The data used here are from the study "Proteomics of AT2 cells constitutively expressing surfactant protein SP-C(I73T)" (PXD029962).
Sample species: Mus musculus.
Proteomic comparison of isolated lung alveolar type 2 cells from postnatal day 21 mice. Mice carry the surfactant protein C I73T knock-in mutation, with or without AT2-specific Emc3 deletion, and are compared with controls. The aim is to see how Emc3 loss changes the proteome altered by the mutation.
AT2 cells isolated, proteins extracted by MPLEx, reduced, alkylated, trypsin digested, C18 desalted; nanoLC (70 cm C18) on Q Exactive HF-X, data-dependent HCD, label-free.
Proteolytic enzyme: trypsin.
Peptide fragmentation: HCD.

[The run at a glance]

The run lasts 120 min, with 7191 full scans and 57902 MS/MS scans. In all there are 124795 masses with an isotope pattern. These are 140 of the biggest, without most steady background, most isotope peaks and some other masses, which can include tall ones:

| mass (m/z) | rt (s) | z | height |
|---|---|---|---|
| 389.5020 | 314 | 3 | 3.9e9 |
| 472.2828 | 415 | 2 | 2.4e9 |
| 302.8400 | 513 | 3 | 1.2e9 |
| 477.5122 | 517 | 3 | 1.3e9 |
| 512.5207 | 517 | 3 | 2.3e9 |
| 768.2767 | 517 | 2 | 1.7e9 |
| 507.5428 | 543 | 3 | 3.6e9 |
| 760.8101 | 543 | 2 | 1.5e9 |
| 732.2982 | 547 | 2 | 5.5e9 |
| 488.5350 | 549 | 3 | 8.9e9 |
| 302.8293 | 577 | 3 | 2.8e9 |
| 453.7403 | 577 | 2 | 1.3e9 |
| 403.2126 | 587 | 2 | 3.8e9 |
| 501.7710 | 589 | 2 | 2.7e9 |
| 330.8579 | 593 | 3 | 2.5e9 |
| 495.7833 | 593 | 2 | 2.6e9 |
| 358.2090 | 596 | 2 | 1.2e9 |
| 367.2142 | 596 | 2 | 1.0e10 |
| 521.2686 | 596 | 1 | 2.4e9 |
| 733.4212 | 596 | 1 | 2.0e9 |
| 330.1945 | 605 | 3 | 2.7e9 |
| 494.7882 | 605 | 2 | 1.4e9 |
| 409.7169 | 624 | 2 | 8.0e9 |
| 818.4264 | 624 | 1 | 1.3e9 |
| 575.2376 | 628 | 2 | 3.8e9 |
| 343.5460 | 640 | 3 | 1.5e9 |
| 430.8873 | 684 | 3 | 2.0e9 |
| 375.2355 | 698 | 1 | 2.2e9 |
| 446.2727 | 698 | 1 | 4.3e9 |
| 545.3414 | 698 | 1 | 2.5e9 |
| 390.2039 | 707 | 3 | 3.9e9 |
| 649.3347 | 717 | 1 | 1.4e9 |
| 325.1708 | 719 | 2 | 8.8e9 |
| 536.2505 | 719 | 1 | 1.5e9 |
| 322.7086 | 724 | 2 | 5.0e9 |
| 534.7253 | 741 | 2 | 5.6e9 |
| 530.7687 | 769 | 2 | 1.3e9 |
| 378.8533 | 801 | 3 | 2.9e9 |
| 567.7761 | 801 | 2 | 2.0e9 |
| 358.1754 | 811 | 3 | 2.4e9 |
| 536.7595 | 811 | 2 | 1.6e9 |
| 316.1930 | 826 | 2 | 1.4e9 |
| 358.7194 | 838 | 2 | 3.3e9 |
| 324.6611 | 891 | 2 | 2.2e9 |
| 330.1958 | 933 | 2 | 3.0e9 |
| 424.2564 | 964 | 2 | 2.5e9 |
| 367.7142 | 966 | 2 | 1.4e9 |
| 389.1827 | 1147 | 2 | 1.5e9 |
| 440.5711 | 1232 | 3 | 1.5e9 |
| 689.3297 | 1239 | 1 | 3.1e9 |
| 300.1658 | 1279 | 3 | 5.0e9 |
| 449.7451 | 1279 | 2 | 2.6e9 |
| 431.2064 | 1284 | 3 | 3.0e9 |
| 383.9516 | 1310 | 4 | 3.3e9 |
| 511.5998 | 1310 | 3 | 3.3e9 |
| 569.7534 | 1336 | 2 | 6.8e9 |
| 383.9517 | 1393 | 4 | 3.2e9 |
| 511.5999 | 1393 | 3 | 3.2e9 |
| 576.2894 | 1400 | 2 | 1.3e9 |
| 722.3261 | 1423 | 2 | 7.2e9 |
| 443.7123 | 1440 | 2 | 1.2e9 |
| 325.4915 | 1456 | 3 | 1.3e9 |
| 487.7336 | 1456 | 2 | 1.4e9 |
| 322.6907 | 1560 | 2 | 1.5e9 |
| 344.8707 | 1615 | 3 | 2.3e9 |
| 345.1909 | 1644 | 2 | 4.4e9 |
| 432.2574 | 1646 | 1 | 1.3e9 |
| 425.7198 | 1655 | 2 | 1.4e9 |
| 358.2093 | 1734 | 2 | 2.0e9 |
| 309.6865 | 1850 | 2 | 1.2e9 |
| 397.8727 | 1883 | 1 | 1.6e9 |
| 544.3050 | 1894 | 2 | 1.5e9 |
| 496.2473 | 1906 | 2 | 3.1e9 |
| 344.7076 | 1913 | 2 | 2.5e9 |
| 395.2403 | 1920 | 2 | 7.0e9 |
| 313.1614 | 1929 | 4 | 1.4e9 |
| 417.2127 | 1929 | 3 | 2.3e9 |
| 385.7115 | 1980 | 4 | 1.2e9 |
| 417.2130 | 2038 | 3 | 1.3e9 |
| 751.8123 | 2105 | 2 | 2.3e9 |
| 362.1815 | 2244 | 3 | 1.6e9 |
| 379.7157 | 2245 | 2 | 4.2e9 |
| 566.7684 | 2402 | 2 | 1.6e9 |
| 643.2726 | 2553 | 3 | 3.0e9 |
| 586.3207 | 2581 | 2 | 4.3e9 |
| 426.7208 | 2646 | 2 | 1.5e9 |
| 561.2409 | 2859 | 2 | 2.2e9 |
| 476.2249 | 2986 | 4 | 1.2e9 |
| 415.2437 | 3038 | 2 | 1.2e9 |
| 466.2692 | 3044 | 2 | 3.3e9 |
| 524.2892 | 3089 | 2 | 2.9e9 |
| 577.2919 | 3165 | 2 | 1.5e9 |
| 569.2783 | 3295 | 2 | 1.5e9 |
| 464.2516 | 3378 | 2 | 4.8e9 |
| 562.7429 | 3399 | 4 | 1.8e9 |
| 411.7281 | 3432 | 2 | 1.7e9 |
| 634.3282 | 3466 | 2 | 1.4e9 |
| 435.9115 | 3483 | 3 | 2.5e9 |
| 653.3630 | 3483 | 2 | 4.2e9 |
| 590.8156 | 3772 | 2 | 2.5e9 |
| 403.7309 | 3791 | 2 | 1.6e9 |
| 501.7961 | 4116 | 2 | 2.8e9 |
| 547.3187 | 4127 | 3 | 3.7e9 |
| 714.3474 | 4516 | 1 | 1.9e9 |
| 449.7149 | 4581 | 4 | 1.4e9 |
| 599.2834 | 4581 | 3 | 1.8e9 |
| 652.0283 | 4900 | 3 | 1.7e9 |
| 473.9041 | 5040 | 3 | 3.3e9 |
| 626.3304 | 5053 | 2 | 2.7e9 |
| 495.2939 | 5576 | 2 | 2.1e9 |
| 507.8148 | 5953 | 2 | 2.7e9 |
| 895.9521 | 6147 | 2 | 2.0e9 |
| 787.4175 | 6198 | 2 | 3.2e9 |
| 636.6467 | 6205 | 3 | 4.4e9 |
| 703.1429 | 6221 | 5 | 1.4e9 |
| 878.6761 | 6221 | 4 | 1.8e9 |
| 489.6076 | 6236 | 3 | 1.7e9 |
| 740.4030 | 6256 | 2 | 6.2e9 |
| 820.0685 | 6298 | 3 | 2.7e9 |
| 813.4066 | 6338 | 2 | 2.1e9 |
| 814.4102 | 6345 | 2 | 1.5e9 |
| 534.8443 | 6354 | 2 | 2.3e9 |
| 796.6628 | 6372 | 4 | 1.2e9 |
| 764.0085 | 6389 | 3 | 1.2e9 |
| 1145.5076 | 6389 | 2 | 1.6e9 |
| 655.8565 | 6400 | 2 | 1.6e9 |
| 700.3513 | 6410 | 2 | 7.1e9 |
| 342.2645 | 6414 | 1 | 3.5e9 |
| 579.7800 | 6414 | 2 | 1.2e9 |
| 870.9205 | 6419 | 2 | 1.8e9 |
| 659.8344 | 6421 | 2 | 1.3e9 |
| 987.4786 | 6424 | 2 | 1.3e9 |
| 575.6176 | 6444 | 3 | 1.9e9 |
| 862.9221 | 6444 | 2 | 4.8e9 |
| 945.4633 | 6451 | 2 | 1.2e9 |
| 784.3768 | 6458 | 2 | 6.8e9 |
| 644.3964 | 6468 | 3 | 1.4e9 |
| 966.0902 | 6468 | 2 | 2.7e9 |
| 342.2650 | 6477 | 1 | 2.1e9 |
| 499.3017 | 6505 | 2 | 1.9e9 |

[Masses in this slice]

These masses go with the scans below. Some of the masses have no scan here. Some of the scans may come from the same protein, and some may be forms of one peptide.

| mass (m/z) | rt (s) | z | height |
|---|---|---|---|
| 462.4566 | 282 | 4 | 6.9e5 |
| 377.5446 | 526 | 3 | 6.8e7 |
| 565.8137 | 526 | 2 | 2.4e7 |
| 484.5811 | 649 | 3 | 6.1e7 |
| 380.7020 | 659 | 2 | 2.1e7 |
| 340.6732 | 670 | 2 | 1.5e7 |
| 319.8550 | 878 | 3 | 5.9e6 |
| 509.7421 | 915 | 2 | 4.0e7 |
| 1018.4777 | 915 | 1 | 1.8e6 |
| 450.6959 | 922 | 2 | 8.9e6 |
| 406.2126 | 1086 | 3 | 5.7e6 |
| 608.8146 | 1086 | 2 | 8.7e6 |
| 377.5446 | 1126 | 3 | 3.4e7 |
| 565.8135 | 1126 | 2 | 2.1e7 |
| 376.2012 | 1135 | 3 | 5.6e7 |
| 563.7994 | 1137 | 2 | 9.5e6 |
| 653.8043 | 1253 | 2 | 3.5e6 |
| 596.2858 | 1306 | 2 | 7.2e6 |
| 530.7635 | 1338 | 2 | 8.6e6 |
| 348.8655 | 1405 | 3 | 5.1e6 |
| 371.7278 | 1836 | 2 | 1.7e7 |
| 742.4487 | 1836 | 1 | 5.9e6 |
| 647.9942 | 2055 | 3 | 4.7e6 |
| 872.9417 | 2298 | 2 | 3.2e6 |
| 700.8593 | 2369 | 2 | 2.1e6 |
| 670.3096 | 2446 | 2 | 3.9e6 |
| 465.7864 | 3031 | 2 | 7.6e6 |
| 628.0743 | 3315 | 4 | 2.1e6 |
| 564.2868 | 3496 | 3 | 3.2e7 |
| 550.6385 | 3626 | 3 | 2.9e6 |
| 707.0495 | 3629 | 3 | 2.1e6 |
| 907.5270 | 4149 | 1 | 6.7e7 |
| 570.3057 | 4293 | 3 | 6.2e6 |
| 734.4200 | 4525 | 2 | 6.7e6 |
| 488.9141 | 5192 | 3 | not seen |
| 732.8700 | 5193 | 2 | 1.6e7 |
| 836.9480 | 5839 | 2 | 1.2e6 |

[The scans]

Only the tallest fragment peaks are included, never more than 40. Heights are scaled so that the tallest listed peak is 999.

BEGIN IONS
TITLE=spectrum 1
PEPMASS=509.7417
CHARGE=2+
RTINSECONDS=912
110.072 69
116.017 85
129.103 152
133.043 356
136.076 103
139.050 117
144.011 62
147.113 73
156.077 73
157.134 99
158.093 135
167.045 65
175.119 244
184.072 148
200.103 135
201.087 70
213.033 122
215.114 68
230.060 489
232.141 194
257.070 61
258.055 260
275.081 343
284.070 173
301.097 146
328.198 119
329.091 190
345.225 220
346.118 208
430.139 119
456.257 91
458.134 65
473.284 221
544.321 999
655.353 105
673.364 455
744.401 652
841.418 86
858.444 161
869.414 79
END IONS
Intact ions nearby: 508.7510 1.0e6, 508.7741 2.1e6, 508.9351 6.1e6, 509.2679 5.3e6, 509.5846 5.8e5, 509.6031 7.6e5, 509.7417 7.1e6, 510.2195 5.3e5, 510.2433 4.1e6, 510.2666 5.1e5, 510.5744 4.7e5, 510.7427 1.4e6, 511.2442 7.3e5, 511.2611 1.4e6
Match: C[+57.0215]NAEAQLGR [99%]
From: Ciliary rootlet coiled-coil protein 2 (Crocc2, F6XLV1)
Interpreted peaks: 175.119 is y1 | 232.141 is y2 | 345.225 is y3 | 473.284 is y4 | 544.321 is y5 | 673.364 is y6 | 744.401 is y7 | 858.444 is y8 | 275.081 is b2 | 346.118 is b3 | 158.093 is y1-NH3 | 215.114 is y2-NH3 | 328.198 is y3-NH3 | 456.257 is y4-NH3 | 655.353 is y6-H2O | 841.418 is y8-NH3 | 257.070 is b2-H2O | 258.055 is b2-NH3 | 329.091 is b3-NH3 | 458.134 is b4-NH3 | 133.043 is a1 | 200.103 is internal AQ | 201.087 is internal AE

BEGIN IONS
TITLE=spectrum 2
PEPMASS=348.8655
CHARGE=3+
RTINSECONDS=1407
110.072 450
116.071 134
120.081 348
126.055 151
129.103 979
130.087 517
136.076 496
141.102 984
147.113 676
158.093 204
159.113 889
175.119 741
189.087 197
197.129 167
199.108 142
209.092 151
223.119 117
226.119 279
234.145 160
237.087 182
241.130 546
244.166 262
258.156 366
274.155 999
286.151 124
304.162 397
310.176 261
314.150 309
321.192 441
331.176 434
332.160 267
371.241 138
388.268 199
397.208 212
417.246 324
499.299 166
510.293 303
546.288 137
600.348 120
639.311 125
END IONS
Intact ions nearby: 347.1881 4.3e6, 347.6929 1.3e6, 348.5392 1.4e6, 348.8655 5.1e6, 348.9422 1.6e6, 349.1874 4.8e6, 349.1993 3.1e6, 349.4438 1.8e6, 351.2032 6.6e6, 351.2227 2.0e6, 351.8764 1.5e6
Match: TRLQELER [99%]
From: Ciliary rootlet coiled-coil protein 2 (Crocc2, F6XLV1) (or a close relative)
Interpreted peaks: 175.119 is y1 | 304.162 is y2 | 417.246 is y3 | 546.288 is y4 | 258.156 is b2 | 371.241 is b3 | 499.299 is b4 | 158.093 is y1-NH3 | 286.151 is y2-H2O | 241.130 is b2-NH3

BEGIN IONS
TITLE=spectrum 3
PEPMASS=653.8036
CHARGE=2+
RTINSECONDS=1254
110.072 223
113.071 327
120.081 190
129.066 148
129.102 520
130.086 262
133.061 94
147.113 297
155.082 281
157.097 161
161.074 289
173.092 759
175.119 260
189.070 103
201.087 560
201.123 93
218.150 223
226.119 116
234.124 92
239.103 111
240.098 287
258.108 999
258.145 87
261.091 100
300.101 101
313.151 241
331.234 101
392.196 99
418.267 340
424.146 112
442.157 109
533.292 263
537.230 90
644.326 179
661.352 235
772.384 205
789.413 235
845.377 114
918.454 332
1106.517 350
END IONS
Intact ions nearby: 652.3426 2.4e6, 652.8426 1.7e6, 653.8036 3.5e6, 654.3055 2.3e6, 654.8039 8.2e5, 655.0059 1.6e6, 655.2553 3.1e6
Match: AEGMEQQDSLAK [99%]
From: Ciliary rootlet coiled-coil protein 2 (Crocc2, F6XLV1)
Interpreted peaks: 147.113 is y1 | 218.150 is y2 | 331.234 is y3 | 418.267 is y4 | 533.292 is y5 | 661.352 is y6 | 789.413 is y7 | 918.454 is y8 | 1106.517 is y10 | 201.087 is b2 | 258.108 is b3 | 129.102 is y1-H2O | 130.086 is y1-NH3 | 201.123 is y2-NH3 | 644.326 is y6-NH3 | 772.384 is y7-NH3 | 240.098 is b3-H2O | 173.092 is a2 | 161.074 is internal GM-CO | 189.070 is internal GM | 261.091 is internal ME

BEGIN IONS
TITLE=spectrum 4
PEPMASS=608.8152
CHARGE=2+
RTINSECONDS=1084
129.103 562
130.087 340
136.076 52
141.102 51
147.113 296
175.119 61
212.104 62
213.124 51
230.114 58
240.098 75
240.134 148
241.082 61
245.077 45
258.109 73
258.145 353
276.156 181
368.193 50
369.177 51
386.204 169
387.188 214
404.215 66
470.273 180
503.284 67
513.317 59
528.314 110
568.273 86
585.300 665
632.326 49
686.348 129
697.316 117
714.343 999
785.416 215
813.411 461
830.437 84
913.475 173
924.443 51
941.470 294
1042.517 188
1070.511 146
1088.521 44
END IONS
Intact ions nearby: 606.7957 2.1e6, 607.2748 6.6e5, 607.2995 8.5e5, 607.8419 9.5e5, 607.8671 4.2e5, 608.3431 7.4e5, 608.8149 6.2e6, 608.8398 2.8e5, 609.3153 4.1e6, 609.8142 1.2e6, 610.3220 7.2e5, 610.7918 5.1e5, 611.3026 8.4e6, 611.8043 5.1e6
Match: RALEDEVQEK [99%]
From: Ciliary rootlet coiled-coil protein 2 (Crocc2, F6XLV1)
Interpreted peaks: 147.113 is y1 | 276.156 is y2 | 404.215 is y3 | 503.284 is y4 | 632.326 is y5 | 470.273 is b4 | 585.300 is b5 | 714.343 is b6 | 813.411 is b7 | 941.470 is b8 | 1070.511 is b9 | 129.103 is y1-H2O | 130.087 is y1-NH3 | 258.145 is y2-H2O | 386.204 is y3-H2O | 387.188 is y3-NH3 | 568.273 is b5-NH3 | 697.316 is b6-NH3 | 924.443 is b8-NH3 | 686.348 is a6 | 785.416 is a7 | 913.475 is a8 | 1042.517 is a9 | 230.114 is internal QE-CO | 240.098 is internal QE-H2O | 245.077 is internal ED | 258.109 is internal QE

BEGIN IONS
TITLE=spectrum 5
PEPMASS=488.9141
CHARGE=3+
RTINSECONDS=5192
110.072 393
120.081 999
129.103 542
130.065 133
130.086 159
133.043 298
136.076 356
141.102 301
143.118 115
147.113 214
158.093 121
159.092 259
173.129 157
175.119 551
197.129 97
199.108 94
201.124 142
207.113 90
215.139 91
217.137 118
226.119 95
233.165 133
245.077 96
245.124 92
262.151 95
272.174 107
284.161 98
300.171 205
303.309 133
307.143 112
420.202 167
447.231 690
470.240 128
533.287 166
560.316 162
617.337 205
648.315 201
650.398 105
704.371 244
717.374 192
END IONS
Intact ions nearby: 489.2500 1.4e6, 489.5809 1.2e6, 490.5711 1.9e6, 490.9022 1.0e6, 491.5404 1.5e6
Match: LWSTLC[+57.0215]SGLGQSR [99%]
From: Ciliary rootlet coiled-coil protein 2 (Crocc2, F6XLV1)
Interpreted peaks: 175.119 is y1 | 262.151 is y2 | 447.231 is y4 | 560.316 is y5 | 617.337 is y6 | 704.371 is y7 | 300.171 is b2 | 158.093 is y1-NH3 | 245.124 is y2-NH3 | 470.240 is b4-H2O | 272.174 is a2 | 133.043 is C(cam) immonium | 159.092 is W immonium

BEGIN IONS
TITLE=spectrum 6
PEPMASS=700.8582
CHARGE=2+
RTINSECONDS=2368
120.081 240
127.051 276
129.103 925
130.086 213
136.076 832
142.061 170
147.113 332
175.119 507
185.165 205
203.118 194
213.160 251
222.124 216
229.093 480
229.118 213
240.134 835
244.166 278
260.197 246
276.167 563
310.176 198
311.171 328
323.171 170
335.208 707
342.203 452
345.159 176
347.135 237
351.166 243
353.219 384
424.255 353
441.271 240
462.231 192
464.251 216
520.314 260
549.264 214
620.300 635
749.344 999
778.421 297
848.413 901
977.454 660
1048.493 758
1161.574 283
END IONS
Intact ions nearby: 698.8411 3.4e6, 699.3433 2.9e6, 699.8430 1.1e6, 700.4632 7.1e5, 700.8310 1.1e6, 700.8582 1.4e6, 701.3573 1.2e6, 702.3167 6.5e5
Match: [-17.0265]-QKLAEVEASGETR [99%]
From: Ciliary rootlet coiled-coil protein 2 (Crocc2, F6XLV1)
Interpreted peaks: 175.119 is y1 | 276.167 is y2 | 462.231 is y4 | 549.264 is y5 | 620.300 is y6 | 749.344 is y7 | 848.413 is y8 | 977.454 is y9 | 1048.493 is y10 | 1161.574 is y11 | 240.134 is b2 | 353.219 is b3 | 424.255 is b4 | 222.124 is b2-H2O | 335.208 is b3-H2O | 229.118 is internal EV

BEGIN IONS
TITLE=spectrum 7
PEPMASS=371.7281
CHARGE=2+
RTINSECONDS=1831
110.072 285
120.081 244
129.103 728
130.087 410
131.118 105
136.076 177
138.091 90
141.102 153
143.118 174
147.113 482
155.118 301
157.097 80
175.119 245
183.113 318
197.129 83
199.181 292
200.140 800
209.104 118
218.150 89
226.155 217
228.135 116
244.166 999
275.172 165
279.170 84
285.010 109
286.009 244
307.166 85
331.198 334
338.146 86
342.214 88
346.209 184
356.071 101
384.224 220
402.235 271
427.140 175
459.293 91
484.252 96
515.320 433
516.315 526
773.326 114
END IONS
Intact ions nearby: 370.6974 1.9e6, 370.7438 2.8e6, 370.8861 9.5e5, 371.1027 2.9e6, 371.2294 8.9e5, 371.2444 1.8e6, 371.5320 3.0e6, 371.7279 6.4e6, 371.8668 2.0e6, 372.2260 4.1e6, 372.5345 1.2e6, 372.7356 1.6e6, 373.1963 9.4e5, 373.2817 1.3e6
Match: NLLASPK [99%]
From: Ciliary rootlet coiled-coil protein 2 (Crocc2, F6XLV1)
Interpreted peaks: 147.113 is y1 | 244.166 is y2 | 331.198 is y3 | 402.235 is y4 | 515.320 is y5 | 228.135 is b2 | 129.103 is y1-H2O | 130.087 is y1-NH3 | 226.155 is y2-H2O | 384.224 is y4-H2O | 200.140 is a2

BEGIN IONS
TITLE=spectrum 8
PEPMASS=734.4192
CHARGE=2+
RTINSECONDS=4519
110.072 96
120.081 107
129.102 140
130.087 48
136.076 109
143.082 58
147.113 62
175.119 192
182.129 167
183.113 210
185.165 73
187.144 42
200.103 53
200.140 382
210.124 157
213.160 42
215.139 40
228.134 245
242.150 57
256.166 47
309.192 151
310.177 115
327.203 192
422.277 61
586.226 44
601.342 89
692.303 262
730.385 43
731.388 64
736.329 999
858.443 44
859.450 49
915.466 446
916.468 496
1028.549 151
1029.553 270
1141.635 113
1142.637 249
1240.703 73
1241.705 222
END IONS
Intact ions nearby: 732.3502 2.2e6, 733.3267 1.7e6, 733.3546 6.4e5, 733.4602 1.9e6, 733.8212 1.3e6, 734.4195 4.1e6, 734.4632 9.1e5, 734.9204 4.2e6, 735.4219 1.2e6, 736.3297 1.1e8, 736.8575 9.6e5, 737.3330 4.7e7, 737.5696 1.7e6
Match: QVVLLGQENAQLR [99%]
From: Ciliary rootlet coiled-coil protein 2 (Crocc2, F6XLV1)
Interpreted peaks: 175.119 is y1 | 601.342 is y5 | 730.385 is y6 | 858.443 is y7 | 915.466 is y8 | 1028.549 is y9 | 1141.635 is y10 | 1240.703 is y11 | 228.134 is b2 | 327.203 is b3 | 210.124 is b2-H2O | 309.192 is b3-H2O | 310.177 is b3-NH3 | 422.277 is b4-H2O | 200.140 is a2 | 916.468 is y8 13C

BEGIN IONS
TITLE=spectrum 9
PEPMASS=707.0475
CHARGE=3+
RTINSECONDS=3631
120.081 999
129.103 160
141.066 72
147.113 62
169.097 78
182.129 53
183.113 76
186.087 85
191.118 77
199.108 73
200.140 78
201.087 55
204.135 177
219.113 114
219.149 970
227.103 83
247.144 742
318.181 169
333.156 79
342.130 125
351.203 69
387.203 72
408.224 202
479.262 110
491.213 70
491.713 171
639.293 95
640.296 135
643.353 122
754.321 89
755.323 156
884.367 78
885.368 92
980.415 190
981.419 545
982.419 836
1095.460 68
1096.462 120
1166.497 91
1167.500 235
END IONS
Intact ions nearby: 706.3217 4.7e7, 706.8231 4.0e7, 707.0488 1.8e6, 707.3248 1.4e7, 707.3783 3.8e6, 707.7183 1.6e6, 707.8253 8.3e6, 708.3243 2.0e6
Match: QVAEAQAAHDGVQKEVLGLR [60%]
From: Ciliary rootlet coiled-coil protein 2 (Crocc2, F6XLV1), if the peptide is right
Interpreted peaks: 200.140 is a2
Apparently also in the isolation window: VFANPEDC[+57.0215]AGFGK, charge 2, m/z 706.32; its peaks: 147.113 is y1 | 204.135 is y2 | 247.144 is b2 | 318.181 is b3 | 351.203 is y3 | 408.224 is y4 | 479.262 is y5 | 639.293 is y6 | 754.321 is y7 | 980.415 is y9

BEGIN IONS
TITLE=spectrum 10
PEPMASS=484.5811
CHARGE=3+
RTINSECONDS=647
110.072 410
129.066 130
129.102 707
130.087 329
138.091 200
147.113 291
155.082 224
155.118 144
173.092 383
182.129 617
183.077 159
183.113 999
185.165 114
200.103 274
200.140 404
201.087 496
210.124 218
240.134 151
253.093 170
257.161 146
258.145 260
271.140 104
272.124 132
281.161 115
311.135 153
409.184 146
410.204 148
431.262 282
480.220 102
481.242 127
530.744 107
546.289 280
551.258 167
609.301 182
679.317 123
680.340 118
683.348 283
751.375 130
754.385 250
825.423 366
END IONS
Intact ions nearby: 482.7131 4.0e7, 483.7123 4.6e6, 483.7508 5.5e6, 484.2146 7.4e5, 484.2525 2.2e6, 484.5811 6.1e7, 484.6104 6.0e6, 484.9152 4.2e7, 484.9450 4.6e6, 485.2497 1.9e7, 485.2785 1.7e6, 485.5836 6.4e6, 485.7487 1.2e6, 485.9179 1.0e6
Match: QVAEAQAAHDGVQK [99%]
From: Ciliary rootlet coiled-coil protein 2 (Crocc2, F6XLV1)
Interpreted peaks: 147.113 is y1 | 138.091 is y2(2+) | 431.262 is y4 | 546.289 is y5 | 683.348 is y6 | 754.385 is y7 | 825.423 is y8 | 129.102 is y1-H2O | 130.087 is y1-NH3 | 257.161 is y2-H2O | 258.145 is y2-NH3 | 210.124 is b2-H2O | 281.161 is b3-H2O | 410.204 is b4-H2O | 481.242 is b5-H2O | 609.301 is b6-H2O | 680.340 is b7-H2O | 751.375 is b8-H2O | 530.744 is b11-H2O(2+) | 200.140 is a2 | 173.092 is internal AE-CO | 183.077 is internal AE-H2O | 200.103 is internal AQ | 201.087 is internal AE | 253.093 is internal HD | 271.140 is internal AQA | 272.124 is internal AEA | 409.184 is internal HDGV | 110.072 is H immonium

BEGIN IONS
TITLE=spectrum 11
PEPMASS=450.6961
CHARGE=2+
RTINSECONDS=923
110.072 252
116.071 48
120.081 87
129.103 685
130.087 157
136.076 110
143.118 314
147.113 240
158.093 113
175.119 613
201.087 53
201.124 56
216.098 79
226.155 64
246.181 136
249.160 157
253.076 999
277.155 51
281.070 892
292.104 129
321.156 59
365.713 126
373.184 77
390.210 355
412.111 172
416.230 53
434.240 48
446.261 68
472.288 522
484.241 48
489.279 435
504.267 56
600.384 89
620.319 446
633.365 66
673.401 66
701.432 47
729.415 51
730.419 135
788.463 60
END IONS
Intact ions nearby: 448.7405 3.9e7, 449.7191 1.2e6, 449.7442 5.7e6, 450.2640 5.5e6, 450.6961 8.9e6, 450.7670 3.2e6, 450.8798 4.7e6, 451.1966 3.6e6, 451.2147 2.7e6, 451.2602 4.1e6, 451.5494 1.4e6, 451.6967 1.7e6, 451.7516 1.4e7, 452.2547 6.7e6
Match: C[+39.9949]HMVSQR [65%]
From: Ciliary rootlet coiled-coil protein 2 (Crocc2, F6XLV1), if the peptide is right
Interpreted peaks: 175.119 is y1 | 390.210 is y3 | 489.279 is y4 | 620.319 is y5 | 281.070 is b2 | 412.111 is b3 | 158.093 is y1-NH3 | 373.184 is y3-NH3 | 253.076 is a2 | 216.098 is internal SQ | 110.072 is H immonium

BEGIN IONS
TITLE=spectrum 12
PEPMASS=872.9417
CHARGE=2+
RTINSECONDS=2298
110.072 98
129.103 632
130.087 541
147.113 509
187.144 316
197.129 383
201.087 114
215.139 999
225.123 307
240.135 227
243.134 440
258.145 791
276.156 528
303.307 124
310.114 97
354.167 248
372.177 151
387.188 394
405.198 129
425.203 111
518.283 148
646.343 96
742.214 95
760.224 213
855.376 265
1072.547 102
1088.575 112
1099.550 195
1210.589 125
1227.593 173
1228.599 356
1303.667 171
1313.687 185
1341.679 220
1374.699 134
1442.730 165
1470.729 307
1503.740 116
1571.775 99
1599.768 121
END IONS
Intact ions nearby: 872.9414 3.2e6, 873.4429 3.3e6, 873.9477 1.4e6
Match: ELEASQGRVEQLEEK [99%]
From: Ciliary rootlet coiled-coil protein 2 (Crocc2, F6XLV1)
Interpreted peaks: 147.113 is y1 | 276.156 is y2 | 405.198 is y3 | 518.283 is y4 | 646.343 is y5 | 243.134 is b2 | 372.177 is b3 | 1227.593 is b11 | 129.103 is y1-H2O | 130.087 is y1-NH3 | 258.145 is y2-H2O | 387.188 is y3-H2O | 225.123 is b2-H2O | 354.167 is b3-H2O | 425.203 is b4-H2O | 215.139 is a2 | 201.087 is internal EA

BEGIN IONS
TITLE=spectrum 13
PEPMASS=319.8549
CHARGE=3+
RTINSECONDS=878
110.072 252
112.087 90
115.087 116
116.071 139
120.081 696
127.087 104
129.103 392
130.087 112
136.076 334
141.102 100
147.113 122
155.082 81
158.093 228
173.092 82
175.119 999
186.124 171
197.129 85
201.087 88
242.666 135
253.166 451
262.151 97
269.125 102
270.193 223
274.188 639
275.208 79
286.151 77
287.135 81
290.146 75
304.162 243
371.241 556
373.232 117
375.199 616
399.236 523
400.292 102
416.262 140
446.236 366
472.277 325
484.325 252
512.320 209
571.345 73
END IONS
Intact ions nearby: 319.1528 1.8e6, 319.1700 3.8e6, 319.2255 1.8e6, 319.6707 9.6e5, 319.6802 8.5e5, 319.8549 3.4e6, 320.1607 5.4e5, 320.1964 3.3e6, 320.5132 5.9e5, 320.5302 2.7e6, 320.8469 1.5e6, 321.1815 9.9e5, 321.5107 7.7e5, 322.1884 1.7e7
Match: LREIAAER [99%]
From: Ciliary rootlet coiled-coil protein 2 (Crocc2, F6XLV1)
Interpreted peaks: 175.119 is y1 | 304.162 is y2 | 375.199 is y3 | 446.236 is y4 | 270.193 is b2 | 399.236 is b3 | 512.320 is b4 | 158.093 is y1-NH3 | 286.151 is y2-H2O | 287.135 is y2-NH3 | 253.166 is b2-NH3 | 127.087 is b2-NH3(2+) | 371.241 is a3 | 484.325 is a4 | 173.092 is internal AE-CO | 201.087 is internal AE | 112.087 is R-NH3 immonium

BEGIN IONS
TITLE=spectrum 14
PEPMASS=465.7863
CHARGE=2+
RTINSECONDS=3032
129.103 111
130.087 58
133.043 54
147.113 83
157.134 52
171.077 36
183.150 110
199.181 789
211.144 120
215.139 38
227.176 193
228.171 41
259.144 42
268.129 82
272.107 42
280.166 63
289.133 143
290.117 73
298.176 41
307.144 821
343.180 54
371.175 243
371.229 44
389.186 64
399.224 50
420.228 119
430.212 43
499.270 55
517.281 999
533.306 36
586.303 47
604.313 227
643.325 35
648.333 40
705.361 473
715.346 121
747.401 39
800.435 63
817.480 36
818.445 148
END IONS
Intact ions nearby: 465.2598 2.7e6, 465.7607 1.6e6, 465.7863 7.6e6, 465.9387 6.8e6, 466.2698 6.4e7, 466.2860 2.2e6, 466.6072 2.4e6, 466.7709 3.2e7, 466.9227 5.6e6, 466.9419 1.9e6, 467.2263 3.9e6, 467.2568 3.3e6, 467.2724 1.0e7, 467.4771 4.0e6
Match: VKGKPLC[+57.0215]K via the M+1 peak [85%]
Interpreted peaks: 147.113 is y1 | 307.144 is y2 | 420.228 is y3 | 517.281 is y4 | 259.144 is y4(2+) | 228.171 is b2 | 129.103 is y1-H2O | 130.087 is y1-NH3 | 289.133 is y2-H2O | 290.117 is y2-NH3 | 499.270 is y4-H2O | 211.144 is b2-NH3 | 371.175 is internal PLC[+57.0215] | 133.043 is C(cam) immonium

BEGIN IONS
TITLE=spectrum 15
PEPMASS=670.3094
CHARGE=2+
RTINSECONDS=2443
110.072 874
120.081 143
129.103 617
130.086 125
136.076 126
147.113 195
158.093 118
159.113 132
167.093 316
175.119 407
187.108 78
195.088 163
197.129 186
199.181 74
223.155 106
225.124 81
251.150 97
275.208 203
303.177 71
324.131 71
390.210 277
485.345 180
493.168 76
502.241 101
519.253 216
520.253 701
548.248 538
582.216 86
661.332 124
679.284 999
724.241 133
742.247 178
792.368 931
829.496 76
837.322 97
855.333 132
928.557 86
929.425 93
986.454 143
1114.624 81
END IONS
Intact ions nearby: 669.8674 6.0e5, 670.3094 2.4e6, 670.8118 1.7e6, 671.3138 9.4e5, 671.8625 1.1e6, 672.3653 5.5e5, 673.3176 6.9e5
Match: [-17.0265]-QLEGHLC[+57.0215]ESQR [99%]
From: Ciliary rootlet coiled-coil protein 2 (Crocc2, F6XLV1)
Interpreted peaks: 175.119 is y1 | 303.177 is y2 | 390.210 is y3 | 519.253 is y4 | 679.284 is y5 | 792.368 is y6 | 929.425 is y7 | 986.454 is y8 | 225.124 is b2 | 548.248 is b5 | 661.332 is b6 | 158.093 is y1-NH3 | 197.129 is a2 | 520.253 is a5 | 167.093 is internal GH-CO | 195.088 is internal GH | 223.155 is internal HL-CO | 251.150 is internal HL | 324.131 is internal EGH | 110.072 is H immonium

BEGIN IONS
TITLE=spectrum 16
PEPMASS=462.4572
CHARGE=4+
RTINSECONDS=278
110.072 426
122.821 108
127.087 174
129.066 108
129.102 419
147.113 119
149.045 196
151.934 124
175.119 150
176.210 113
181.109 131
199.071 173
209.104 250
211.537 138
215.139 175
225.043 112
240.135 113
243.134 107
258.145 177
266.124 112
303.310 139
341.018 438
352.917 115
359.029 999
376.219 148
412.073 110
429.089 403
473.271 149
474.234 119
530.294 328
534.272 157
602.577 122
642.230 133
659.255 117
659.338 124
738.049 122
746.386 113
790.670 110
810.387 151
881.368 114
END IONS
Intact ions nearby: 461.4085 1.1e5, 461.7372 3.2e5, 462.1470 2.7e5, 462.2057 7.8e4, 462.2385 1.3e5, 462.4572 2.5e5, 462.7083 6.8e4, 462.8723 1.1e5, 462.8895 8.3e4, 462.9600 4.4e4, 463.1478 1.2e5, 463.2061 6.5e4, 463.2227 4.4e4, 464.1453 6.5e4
Match: AGHSC[+57.0215]EKENSSEGPTQK via the M+1 peak [85%]; else AGHSC[+57.0215]EKEN[+0.9840]SSEGPTQK [15%]
The 1 Da shift has two readings: isotope or deamidation.
From: Sperm-associated antigen 16 protein (Spag16, Q8K450)
Interpreted peaks (top candidate): 147.113 is y1 | 376.219 is y3 | 473.271 is y4 | 530.294 is y5 | 659.338 is y6 | 129.066 is b2 | 266.124 is b3 | 642.230 is b6 | 129.102 is y1-H2O | 258.145 is y2-NH3 | 881.368 is b8-H2O | 110.072 is H immonium

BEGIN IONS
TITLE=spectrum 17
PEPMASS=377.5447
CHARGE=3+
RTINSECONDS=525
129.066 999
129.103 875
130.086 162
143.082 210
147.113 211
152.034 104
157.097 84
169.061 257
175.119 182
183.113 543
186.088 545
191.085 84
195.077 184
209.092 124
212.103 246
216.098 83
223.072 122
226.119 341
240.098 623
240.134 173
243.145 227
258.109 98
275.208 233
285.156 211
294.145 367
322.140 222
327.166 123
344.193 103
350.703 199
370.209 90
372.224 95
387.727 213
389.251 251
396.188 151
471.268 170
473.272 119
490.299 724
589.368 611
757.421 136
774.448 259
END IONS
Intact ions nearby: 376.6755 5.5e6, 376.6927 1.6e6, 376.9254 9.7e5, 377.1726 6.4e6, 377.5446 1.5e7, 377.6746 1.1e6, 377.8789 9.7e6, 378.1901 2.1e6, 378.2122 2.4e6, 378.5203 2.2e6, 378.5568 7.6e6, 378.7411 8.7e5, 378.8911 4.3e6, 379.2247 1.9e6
Match: EQVGQVTNKK [99%]
From: Ciliary rootlet coiled-coil protein 2 (Crocc2, F6XLV1)
Interpreted peaks: 147.113 is y1 | 275.208 is y2 | 389.251 is y3 | 490.299 is y4 | 589.368 is y5 | 774.448 is y7 | 387.727 is y7(2+) | 258.109 is b2 | 129.103 is y1-H2O | 130.086 is y1-NH3 | 372.224 is y3-NH3 | 473.272 is y4-NH3 | 350.703 is y6-NH3(2+) | 757.421 is y7-NH3 | 240.098 is b2-H2O | 396.188 is b4-H2O | 285.156 is internal QVG | 344.193 is internal TNK

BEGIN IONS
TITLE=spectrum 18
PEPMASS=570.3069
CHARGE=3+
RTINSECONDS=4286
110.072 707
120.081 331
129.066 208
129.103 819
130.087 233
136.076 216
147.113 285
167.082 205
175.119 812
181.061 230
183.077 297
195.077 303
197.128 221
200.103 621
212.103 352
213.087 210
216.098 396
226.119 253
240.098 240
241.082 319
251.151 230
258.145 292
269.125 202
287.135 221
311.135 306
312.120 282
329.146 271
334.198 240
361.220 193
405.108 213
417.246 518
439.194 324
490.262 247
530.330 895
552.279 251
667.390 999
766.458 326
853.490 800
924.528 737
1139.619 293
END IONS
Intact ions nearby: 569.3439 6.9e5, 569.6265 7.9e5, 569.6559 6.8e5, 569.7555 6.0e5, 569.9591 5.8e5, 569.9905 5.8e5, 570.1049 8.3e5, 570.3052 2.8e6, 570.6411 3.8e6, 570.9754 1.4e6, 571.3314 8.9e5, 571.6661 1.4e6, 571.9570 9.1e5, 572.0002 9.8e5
Match: QEAQLSQASVHLLER [99%]
From: Ciliary rootlet coiled-coil protein 2 (Crocc2, F6XLV1)
Interpreted peaks: 175.119 is y1 | 417.246 is y3 | 530.330 is y4 | 667.390 is y5 | 334.198 is y5(2+) | 766.458 is y6 | 853.490 is y7 | 924.528 is y8 | 1139.619 is y10 | 329.146 is b3 | 287.135 is y2-NH3 | 240.098 is b2-H2O | 241.082 is b2-NH3 | 311.135 is b3-H2O | 312.120 is b3-NH3 | 439.194 is b4-H2O | 552.279 is b5-H2O | 200.103 is internal AQ | 216.098 is internal SQ | 251.151 is internal HL | 258.145 is internal ASV | 110.072 is H immonium

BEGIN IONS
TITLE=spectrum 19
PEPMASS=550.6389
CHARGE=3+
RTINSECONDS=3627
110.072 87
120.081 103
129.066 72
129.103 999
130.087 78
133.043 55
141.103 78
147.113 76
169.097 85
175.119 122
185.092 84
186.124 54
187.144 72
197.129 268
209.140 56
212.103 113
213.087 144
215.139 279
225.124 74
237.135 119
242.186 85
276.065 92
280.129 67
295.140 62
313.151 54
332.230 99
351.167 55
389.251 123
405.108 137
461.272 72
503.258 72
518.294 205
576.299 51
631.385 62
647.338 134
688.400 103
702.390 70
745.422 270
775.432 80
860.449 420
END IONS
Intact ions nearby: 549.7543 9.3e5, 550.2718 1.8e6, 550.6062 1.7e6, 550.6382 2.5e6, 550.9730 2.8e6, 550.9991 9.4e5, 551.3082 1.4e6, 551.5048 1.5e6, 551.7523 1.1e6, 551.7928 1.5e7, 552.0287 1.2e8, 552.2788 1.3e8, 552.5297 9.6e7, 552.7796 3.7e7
Match: VHVLEQELAKAEGAR [90%]
From: Ciliary rootlet coiled-coil protein 2 (Crocc2, F6XLV1)
Interpreted peaks: 175.119 is y1 | 503.258 is y5 | 702.390 is y7 | 237.135 is b2 | 209.140 is a2 | 110.072 is H immonium

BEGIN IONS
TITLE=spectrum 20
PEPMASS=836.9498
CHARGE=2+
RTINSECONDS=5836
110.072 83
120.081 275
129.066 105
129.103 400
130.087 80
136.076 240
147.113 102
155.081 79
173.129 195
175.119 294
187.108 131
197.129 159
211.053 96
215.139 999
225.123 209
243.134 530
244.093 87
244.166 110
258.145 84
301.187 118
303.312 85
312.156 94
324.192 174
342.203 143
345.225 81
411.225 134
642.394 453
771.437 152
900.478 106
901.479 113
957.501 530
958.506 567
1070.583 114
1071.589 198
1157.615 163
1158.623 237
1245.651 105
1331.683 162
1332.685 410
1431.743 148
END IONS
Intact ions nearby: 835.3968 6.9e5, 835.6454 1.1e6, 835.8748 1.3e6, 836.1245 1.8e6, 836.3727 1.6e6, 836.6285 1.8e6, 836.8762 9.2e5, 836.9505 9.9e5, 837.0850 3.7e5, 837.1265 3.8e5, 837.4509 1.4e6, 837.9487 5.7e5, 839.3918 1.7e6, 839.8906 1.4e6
Match: EIVSSSLGEEPLSGLR [90%]
From: Ciliary rootlet coiled-coil protein 2 (Crocc2, F6XLV1)
Interpreted peaks: 175.119 is y1 | 345.225 is y3 | 642.394 is y6 | 771.437 is y7 | 900.478 is y8 | 957.501 is y9 | 1070.583 is y10 | 1157.615 is y11 | 1331.683 is y13 | 243.134 is b2 | 342.203 is b3 | 225.123 is b2-H2O | 324.192 is b3-H2O | 411.225 is b4-H2O | 215.139 is a2 | 187.108 is internal VS | 258.145 is internal SLG | 901.479 is y8 13C | 958.506 is y9 13C

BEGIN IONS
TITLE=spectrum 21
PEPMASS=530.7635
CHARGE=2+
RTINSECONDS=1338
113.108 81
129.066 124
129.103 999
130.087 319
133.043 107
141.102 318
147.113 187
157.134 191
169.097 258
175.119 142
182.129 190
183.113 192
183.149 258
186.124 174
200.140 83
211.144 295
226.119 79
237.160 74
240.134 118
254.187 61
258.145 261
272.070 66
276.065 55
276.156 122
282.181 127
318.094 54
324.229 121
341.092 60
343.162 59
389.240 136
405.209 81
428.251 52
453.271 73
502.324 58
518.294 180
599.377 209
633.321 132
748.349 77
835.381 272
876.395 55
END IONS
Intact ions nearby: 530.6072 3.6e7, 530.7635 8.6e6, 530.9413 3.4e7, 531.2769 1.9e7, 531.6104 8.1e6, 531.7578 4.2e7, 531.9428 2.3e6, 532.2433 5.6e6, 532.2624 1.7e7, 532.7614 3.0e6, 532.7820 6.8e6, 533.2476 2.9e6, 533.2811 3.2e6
Match: ALEDEVQEK [90%]
From: Ciliary rootlet coiled-coil protein 2 (Crocc2, F6XLV1)
Interpreted peaks: 147.113 is y1 | 276.156 is y2 | 876.395 is y7 | 129.103 is y1-H2O | 130.087 is y1-NH3 | 258.145 is y2-H2O | 157.134 is a2
Apparently also in the isolation window: QVSDDLTER, charge 2, m/z 531.76; its peaks: 175.119 is y1 | 405.209 is y3 | 518.294 is y4 | 633.321 is y5 | 748.349 is y6 | 835.381 is y7

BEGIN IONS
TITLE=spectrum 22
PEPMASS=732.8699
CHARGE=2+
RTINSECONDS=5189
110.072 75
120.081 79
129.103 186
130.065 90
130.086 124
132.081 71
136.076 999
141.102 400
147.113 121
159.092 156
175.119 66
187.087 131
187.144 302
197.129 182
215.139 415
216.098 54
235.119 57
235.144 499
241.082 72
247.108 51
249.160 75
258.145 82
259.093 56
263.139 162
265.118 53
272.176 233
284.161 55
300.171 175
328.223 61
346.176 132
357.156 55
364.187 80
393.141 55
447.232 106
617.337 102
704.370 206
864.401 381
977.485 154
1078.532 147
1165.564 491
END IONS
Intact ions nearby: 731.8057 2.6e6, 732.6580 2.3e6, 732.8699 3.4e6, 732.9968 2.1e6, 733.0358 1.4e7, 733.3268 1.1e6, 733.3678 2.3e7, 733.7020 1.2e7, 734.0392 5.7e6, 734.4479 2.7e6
The same neutral mass as scan 5, in a different charge state and at about the same time. Recurring here: scan 5's b2, y1, y4, y6 and y7.
Match: LWSTLC[+57.0215]SGLGQSR [99%]
From: Ciliary rootlet coiled-coil protein 2 (Crocc2, F6XLV1)
Interpreted peaks: 175.119 is y1 | 447.232 is y4 | 617.337 is y6 | 704.370 is y7 | 864.401 is y8 | 977.485 is y9 | 1078.532 is y10 | 1165.564 is y11 | 300.171 is b2 | 272.176 is a2 | 258.145 is internal SGL | 159.092 is W immonium

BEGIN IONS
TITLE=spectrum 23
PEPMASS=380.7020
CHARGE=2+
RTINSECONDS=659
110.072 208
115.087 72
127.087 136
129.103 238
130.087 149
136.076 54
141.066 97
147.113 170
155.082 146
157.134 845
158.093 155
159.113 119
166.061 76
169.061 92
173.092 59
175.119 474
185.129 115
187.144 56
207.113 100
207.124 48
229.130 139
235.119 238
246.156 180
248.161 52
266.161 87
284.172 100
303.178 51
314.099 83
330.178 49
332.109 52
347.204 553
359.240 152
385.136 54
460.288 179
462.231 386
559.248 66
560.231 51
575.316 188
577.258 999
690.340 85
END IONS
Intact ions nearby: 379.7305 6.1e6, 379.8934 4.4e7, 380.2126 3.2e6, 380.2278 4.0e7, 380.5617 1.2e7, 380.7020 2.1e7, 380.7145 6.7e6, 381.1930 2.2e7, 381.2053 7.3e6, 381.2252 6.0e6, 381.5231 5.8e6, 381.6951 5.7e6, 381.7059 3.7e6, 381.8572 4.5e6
Match: ANDTLAR [99%]
From: Ciliary rootlet coiled-coil protein 2 (Crocc2, F6XLV1)
Interpreted peaks: 175.119 is y1 | 246.156 is y2 | 359.240 is y3 | 460.288 is y4 | 575.316 is y5 | 229.130 is y2-NH3 | 169.061 is b2-NH3 | 385.136 is b4-NH3 | 158.093 is a2

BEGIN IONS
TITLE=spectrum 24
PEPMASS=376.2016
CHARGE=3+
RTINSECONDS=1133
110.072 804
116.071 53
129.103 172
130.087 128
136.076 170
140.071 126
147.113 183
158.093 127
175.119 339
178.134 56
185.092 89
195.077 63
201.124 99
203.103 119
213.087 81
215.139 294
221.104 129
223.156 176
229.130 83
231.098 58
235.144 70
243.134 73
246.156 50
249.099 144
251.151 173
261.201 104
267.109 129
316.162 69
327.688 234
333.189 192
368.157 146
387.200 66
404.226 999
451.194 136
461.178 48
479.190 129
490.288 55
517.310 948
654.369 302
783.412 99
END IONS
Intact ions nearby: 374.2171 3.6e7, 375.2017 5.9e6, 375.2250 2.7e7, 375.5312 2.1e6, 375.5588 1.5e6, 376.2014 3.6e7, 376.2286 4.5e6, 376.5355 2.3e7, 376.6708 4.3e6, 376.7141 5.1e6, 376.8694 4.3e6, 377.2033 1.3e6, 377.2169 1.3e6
Match: LETEHLASAR [99%]
From: Ciliary rootlet coiled-coil protein 2 (Crocc2, F6XLV1)
Interpreted peaks: 175.119 is y1 | 246.156 is y2 | 333.189 is y3 | 404.226 is y4 | 517.310 is y5 | 654.369 is y6 | 327.688 is y6(2+) | 783.412 is y7 | 243.134 is b2 | 158.093 is y1-NH3 | 229.130 is y2-NH3 | 316.162 is y3-NH3 | 387.200 is y4-NH3 | 215.139 is a2 | 203.103 is internal ET-CO | 213.087 is internal ET-H2O | 223.156 is internal HL-CO | 231.098 is internal ET | 249.099 is internal EH-H2O | 251.151 is internal HL | 267.109 is internal EH | 368.157 is internal TEH | 110.072 is H immonium

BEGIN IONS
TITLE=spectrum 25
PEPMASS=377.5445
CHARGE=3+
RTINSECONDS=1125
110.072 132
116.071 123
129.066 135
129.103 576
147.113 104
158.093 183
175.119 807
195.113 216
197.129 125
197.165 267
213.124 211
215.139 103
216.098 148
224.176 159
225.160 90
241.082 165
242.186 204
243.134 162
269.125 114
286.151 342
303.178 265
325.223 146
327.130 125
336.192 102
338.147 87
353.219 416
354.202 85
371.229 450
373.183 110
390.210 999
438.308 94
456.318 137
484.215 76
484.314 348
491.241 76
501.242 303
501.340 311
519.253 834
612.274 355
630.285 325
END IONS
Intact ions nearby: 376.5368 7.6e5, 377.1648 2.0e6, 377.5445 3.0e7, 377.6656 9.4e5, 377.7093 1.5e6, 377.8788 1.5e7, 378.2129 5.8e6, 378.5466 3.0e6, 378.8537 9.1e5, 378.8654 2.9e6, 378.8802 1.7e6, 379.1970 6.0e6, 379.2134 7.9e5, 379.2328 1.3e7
Match: KLELQESQR [99%]
From: Ciliary rootlet coiled-coil protein 2 (Crocc2, F6XLV1)
Interpreted peaks: 175.119 is y1 | 303.178 is y2 | 390.210 is y3 | 519.253 is y4 | 242.186 is b2 | 371.229 is b3 | 484.314 is b4 | 158.093 is y1-NH3 | 286.151 is y2-NH3 | 373.183 is y3-NH3 | 501.242 is y4-H2O | 630.285 is y5-NH3 | 224.176 is b2-H2O | 225.160 is b2-NH3 | 353.219 is b3-H2O | 354.202 is b3-NH3 | 456.318 is a4 | 215.139 is internal LE-CO | 216.098 is internal SQ | 243.134 is internal LE

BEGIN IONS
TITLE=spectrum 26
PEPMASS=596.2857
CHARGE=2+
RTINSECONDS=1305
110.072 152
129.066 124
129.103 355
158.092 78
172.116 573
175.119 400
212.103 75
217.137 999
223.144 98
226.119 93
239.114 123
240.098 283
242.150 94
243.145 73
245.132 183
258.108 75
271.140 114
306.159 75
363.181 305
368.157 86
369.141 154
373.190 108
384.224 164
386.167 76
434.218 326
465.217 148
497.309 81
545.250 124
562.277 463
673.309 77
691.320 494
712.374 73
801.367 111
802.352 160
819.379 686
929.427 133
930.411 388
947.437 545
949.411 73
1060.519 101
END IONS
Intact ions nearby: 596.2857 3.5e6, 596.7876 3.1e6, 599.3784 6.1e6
Match: MLQQEQAGMR [99%]
From: Ciliary rootlet coiled-coil protein 2 (Crocc2, F6XLV1)
Interpreted peaks: 175.119 is y1 | 306.159 is y2 | 363.181 is y3 | 434.218 is y4 | 562.277 is y5 | 691.320 is y6 | 819.379 is y7 | 947.437 is y8 | 1060.519 is y9 | 245.132 is b2 | 373.190 is b3 | 158.092 is y1-NH3 | 545.250 is y5-NH3 | 673.309 is y6-H2O | 801.367 is y7-H2O | 802.352 is y7-NH3 | 929.427 is y8-H2O | 930.411 is y8-NH3 | 465.217 is y8-H2O(2+) | 217.137 is a2 | 129.066 is internal AG | 240.098 is internal QE-H2O | 242.150 is internal LQ | 258.108 is internal QE | 368.157 is internal QQE-H2O | 386.167 is internal QQE

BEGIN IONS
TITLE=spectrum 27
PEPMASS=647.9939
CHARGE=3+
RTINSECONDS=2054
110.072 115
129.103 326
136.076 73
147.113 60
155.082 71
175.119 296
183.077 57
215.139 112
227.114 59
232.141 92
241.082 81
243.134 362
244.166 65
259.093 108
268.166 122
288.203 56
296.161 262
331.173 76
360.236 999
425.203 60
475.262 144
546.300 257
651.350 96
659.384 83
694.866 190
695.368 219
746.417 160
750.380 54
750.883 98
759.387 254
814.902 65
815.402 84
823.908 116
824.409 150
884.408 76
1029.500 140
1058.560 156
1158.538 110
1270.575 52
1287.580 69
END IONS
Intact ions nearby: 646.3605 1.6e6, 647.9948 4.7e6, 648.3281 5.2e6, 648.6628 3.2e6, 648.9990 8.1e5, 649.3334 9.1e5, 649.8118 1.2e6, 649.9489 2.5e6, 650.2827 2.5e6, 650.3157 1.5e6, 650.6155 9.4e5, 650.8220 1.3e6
Match: [-17.0265]-QALEESSRPSQSLADKGR [99%]
From: Ciliary rootlet coiled-coil protein 2 (Crocc2, F6XLV1)
Interpreted peaks: 175.119 is y1 | 232.141 is y2 | 360.236 is y3 | 475.262 is y4 | 546.300 is y5 | 659.384 is y6 | 746.417 is y7 | 1058.560 is y10 | 651.350 is y12(2+) | 694.866 is y13(2+) | 759.387 is y14(2+) | 823.908 is y15(2+) | 183.077 is b2 | 296.161 is b3 | 425.203 is b4 | 884.408 is b8 | 750.380 is y14-H2O(2+) | 814.902 is y15-H2O(2+) | 815.402 is y15-NH3(2+) | 155.082 is a2 | 268.166 is a3 | 215.139 is internal LE-CO | 241.082 is internal EE-H2O | 243.134 is internal LE | 259.093 is internal EE | 331.173 is internal SSR | 695.368 is y13(2+) 13C | 750.883 is y14-H2O(2+) 13C | 824.409 is y15(2+) 13C

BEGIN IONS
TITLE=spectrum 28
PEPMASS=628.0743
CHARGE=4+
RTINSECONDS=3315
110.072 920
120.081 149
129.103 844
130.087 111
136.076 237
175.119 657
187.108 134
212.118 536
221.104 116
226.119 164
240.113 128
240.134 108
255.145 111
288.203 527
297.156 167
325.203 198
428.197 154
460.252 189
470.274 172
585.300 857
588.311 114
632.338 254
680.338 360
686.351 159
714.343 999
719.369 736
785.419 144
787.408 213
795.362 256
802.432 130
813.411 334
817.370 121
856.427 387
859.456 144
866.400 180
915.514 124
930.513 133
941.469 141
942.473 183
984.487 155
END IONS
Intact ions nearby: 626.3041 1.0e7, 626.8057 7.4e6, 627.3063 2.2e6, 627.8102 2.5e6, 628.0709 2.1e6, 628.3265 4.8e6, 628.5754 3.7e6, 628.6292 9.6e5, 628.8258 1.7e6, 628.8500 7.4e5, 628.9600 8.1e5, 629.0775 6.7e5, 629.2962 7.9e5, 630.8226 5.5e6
Relative to scan 4, this peptide measures about 1292.65 Da heavier. Shared peaks include scan 4's b4, b5, b6, b7 and b8.
Match: RALEDEVQEKDVLQHSNTELR [99%]
From: Ciliary rootlet coiled-coil protein 2 (Crocc2, F6XLV1)
Interpreted peaks: 175.119 is y1 | 288.203 is y2 | 632.338 is y5 | 719.369 is y6 | 856.427 is y7 | 984.487 is y8 | 470.274 is b4 | 585.300 is b5 | 714.343 is b6 | 813.411 is b7 | 941.469 is b8 | 686.351 is a6 | 785.419 is a7 | 110.072 is H immonium
Apparently also in the isolation window: SKPGAAMVEM[+15.9949]ADGYAVDR, charge 3, m/z 628.63; its peaks: 460.252 is y4 | 680.338 is y6 | 795.362 is y7 | 866.400 is y8

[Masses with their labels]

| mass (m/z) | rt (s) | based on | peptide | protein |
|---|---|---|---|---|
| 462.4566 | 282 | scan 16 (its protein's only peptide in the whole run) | AGHSC[+57.0215]EKENSSEGPTQK via the M+1 peak | Spag16 (rests on one peptide) |
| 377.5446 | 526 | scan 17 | EQVGQVTNKK | Crocc2 |
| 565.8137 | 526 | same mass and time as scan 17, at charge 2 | EQVGQVTNKK | Crocc2 |
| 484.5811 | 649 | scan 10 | QVAEAQAAHDGVQK | Crocc2 |
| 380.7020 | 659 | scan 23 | ANDTLAR | Crocc2 |
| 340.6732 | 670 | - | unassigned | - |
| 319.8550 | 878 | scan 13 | LREIAAER | Crocc2 |
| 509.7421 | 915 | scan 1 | C[+57.0215]NAEAQLGR | Crocc2 |
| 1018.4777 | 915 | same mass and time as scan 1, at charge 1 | C[+57.0215]NAEAQLGR | Crocc2 |
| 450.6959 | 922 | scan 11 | C[+39.9949]HMVSQR (uncertain) | Crocc2, if the peptide is right |
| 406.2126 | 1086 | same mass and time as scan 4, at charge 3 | RALEDEVQEK | Crocc2 |
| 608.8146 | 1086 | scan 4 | RALEDEVQEK | Crocc2 |
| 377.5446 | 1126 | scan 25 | KLELQESQR | Crocc2 |
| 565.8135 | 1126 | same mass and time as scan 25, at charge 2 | KLELQESQR | Crocc2 |
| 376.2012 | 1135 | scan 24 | LETEHLASAR | Crocc2 |
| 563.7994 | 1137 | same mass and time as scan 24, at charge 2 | LETEHLASAR | Crocc2 |
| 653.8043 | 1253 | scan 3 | AEGMEQQDSLAK | Crocc2 |
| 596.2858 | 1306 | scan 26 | MLQQEQAGMR | Crocc2 |
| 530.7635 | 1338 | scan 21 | ALEDEVQEK | Crocc2 |
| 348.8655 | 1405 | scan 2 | TRLQELER | Crocc2 (or a close relative) |
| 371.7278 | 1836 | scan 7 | NLLASPK | Crocc2 |
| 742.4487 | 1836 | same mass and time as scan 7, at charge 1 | NLLASPK | Crocc2 |
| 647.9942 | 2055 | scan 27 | [-17.0265]-QALEESSRPSQSLADKGR | Crocc2 |
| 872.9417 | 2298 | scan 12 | ELEASQGRVEQLEEK | Crocc2 |
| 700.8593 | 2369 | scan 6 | [-17.0265]-QKLAEVEASGETR | Crocc2 |
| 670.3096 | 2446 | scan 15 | [-17.0265]-QLEGHLC[+57.0215]ESQR | Crocc2 |
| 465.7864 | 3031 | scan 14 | VKGKPLC[+57.0215]K via the M+1 peak | - |
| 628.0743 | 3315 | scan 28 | RALEDEVQEKDVLQHSNTELR | Crocc2 |
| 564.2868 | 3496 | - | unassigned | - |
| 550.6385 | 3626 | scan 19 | VHVLEQELAKAEGAR | Crocc2 |
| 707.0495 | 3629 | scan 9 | QVAEAQAAHDGVQKEVLGLR (uncertain) | Crocc2, if the peptide is right |
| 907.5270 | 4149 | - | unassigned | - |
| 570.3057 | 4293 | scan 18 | QEAQLSQASVHLLER | Crocc2 |
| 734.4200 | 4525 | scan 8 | QVVLLGQENAQLR | Crocc2 |
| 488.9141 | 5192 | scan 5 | LWSTLC[+57.0215]SGLGQSR | Crocc2 |
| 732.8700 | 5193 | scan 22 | LWSTLC[+57.0215]SGLGQSR | Crocc2 |
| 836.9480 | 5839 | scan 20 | EIVSSSLGEEPLSGLR | Crocc2 |

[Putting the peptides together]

- Scans 1, 2, 3, 4, 5, 6, 7, 8, 10, 12, 13, 15, 17, 18, 19, 20, 21, 22, 23, 24, 25, 26, 27 and 28: 23 peptides of Ciliary rootlet coiled-coil protein 2 (Crocc2, F6XLV1). These scans cover residues 64-79, 183-189, 204-212, 494-508, 565-579, 634-645, 680-689, 726-748, 1039-1046, 1093-1113, 1156-1163, 1220-1233, 1240-1252, 1255-1265, 1302-1345, 1478-1487 and 1505-1522 of its 1638 residues. 1 of the peptides could also come from a close relative. Scans 9 and 11 may belong here too.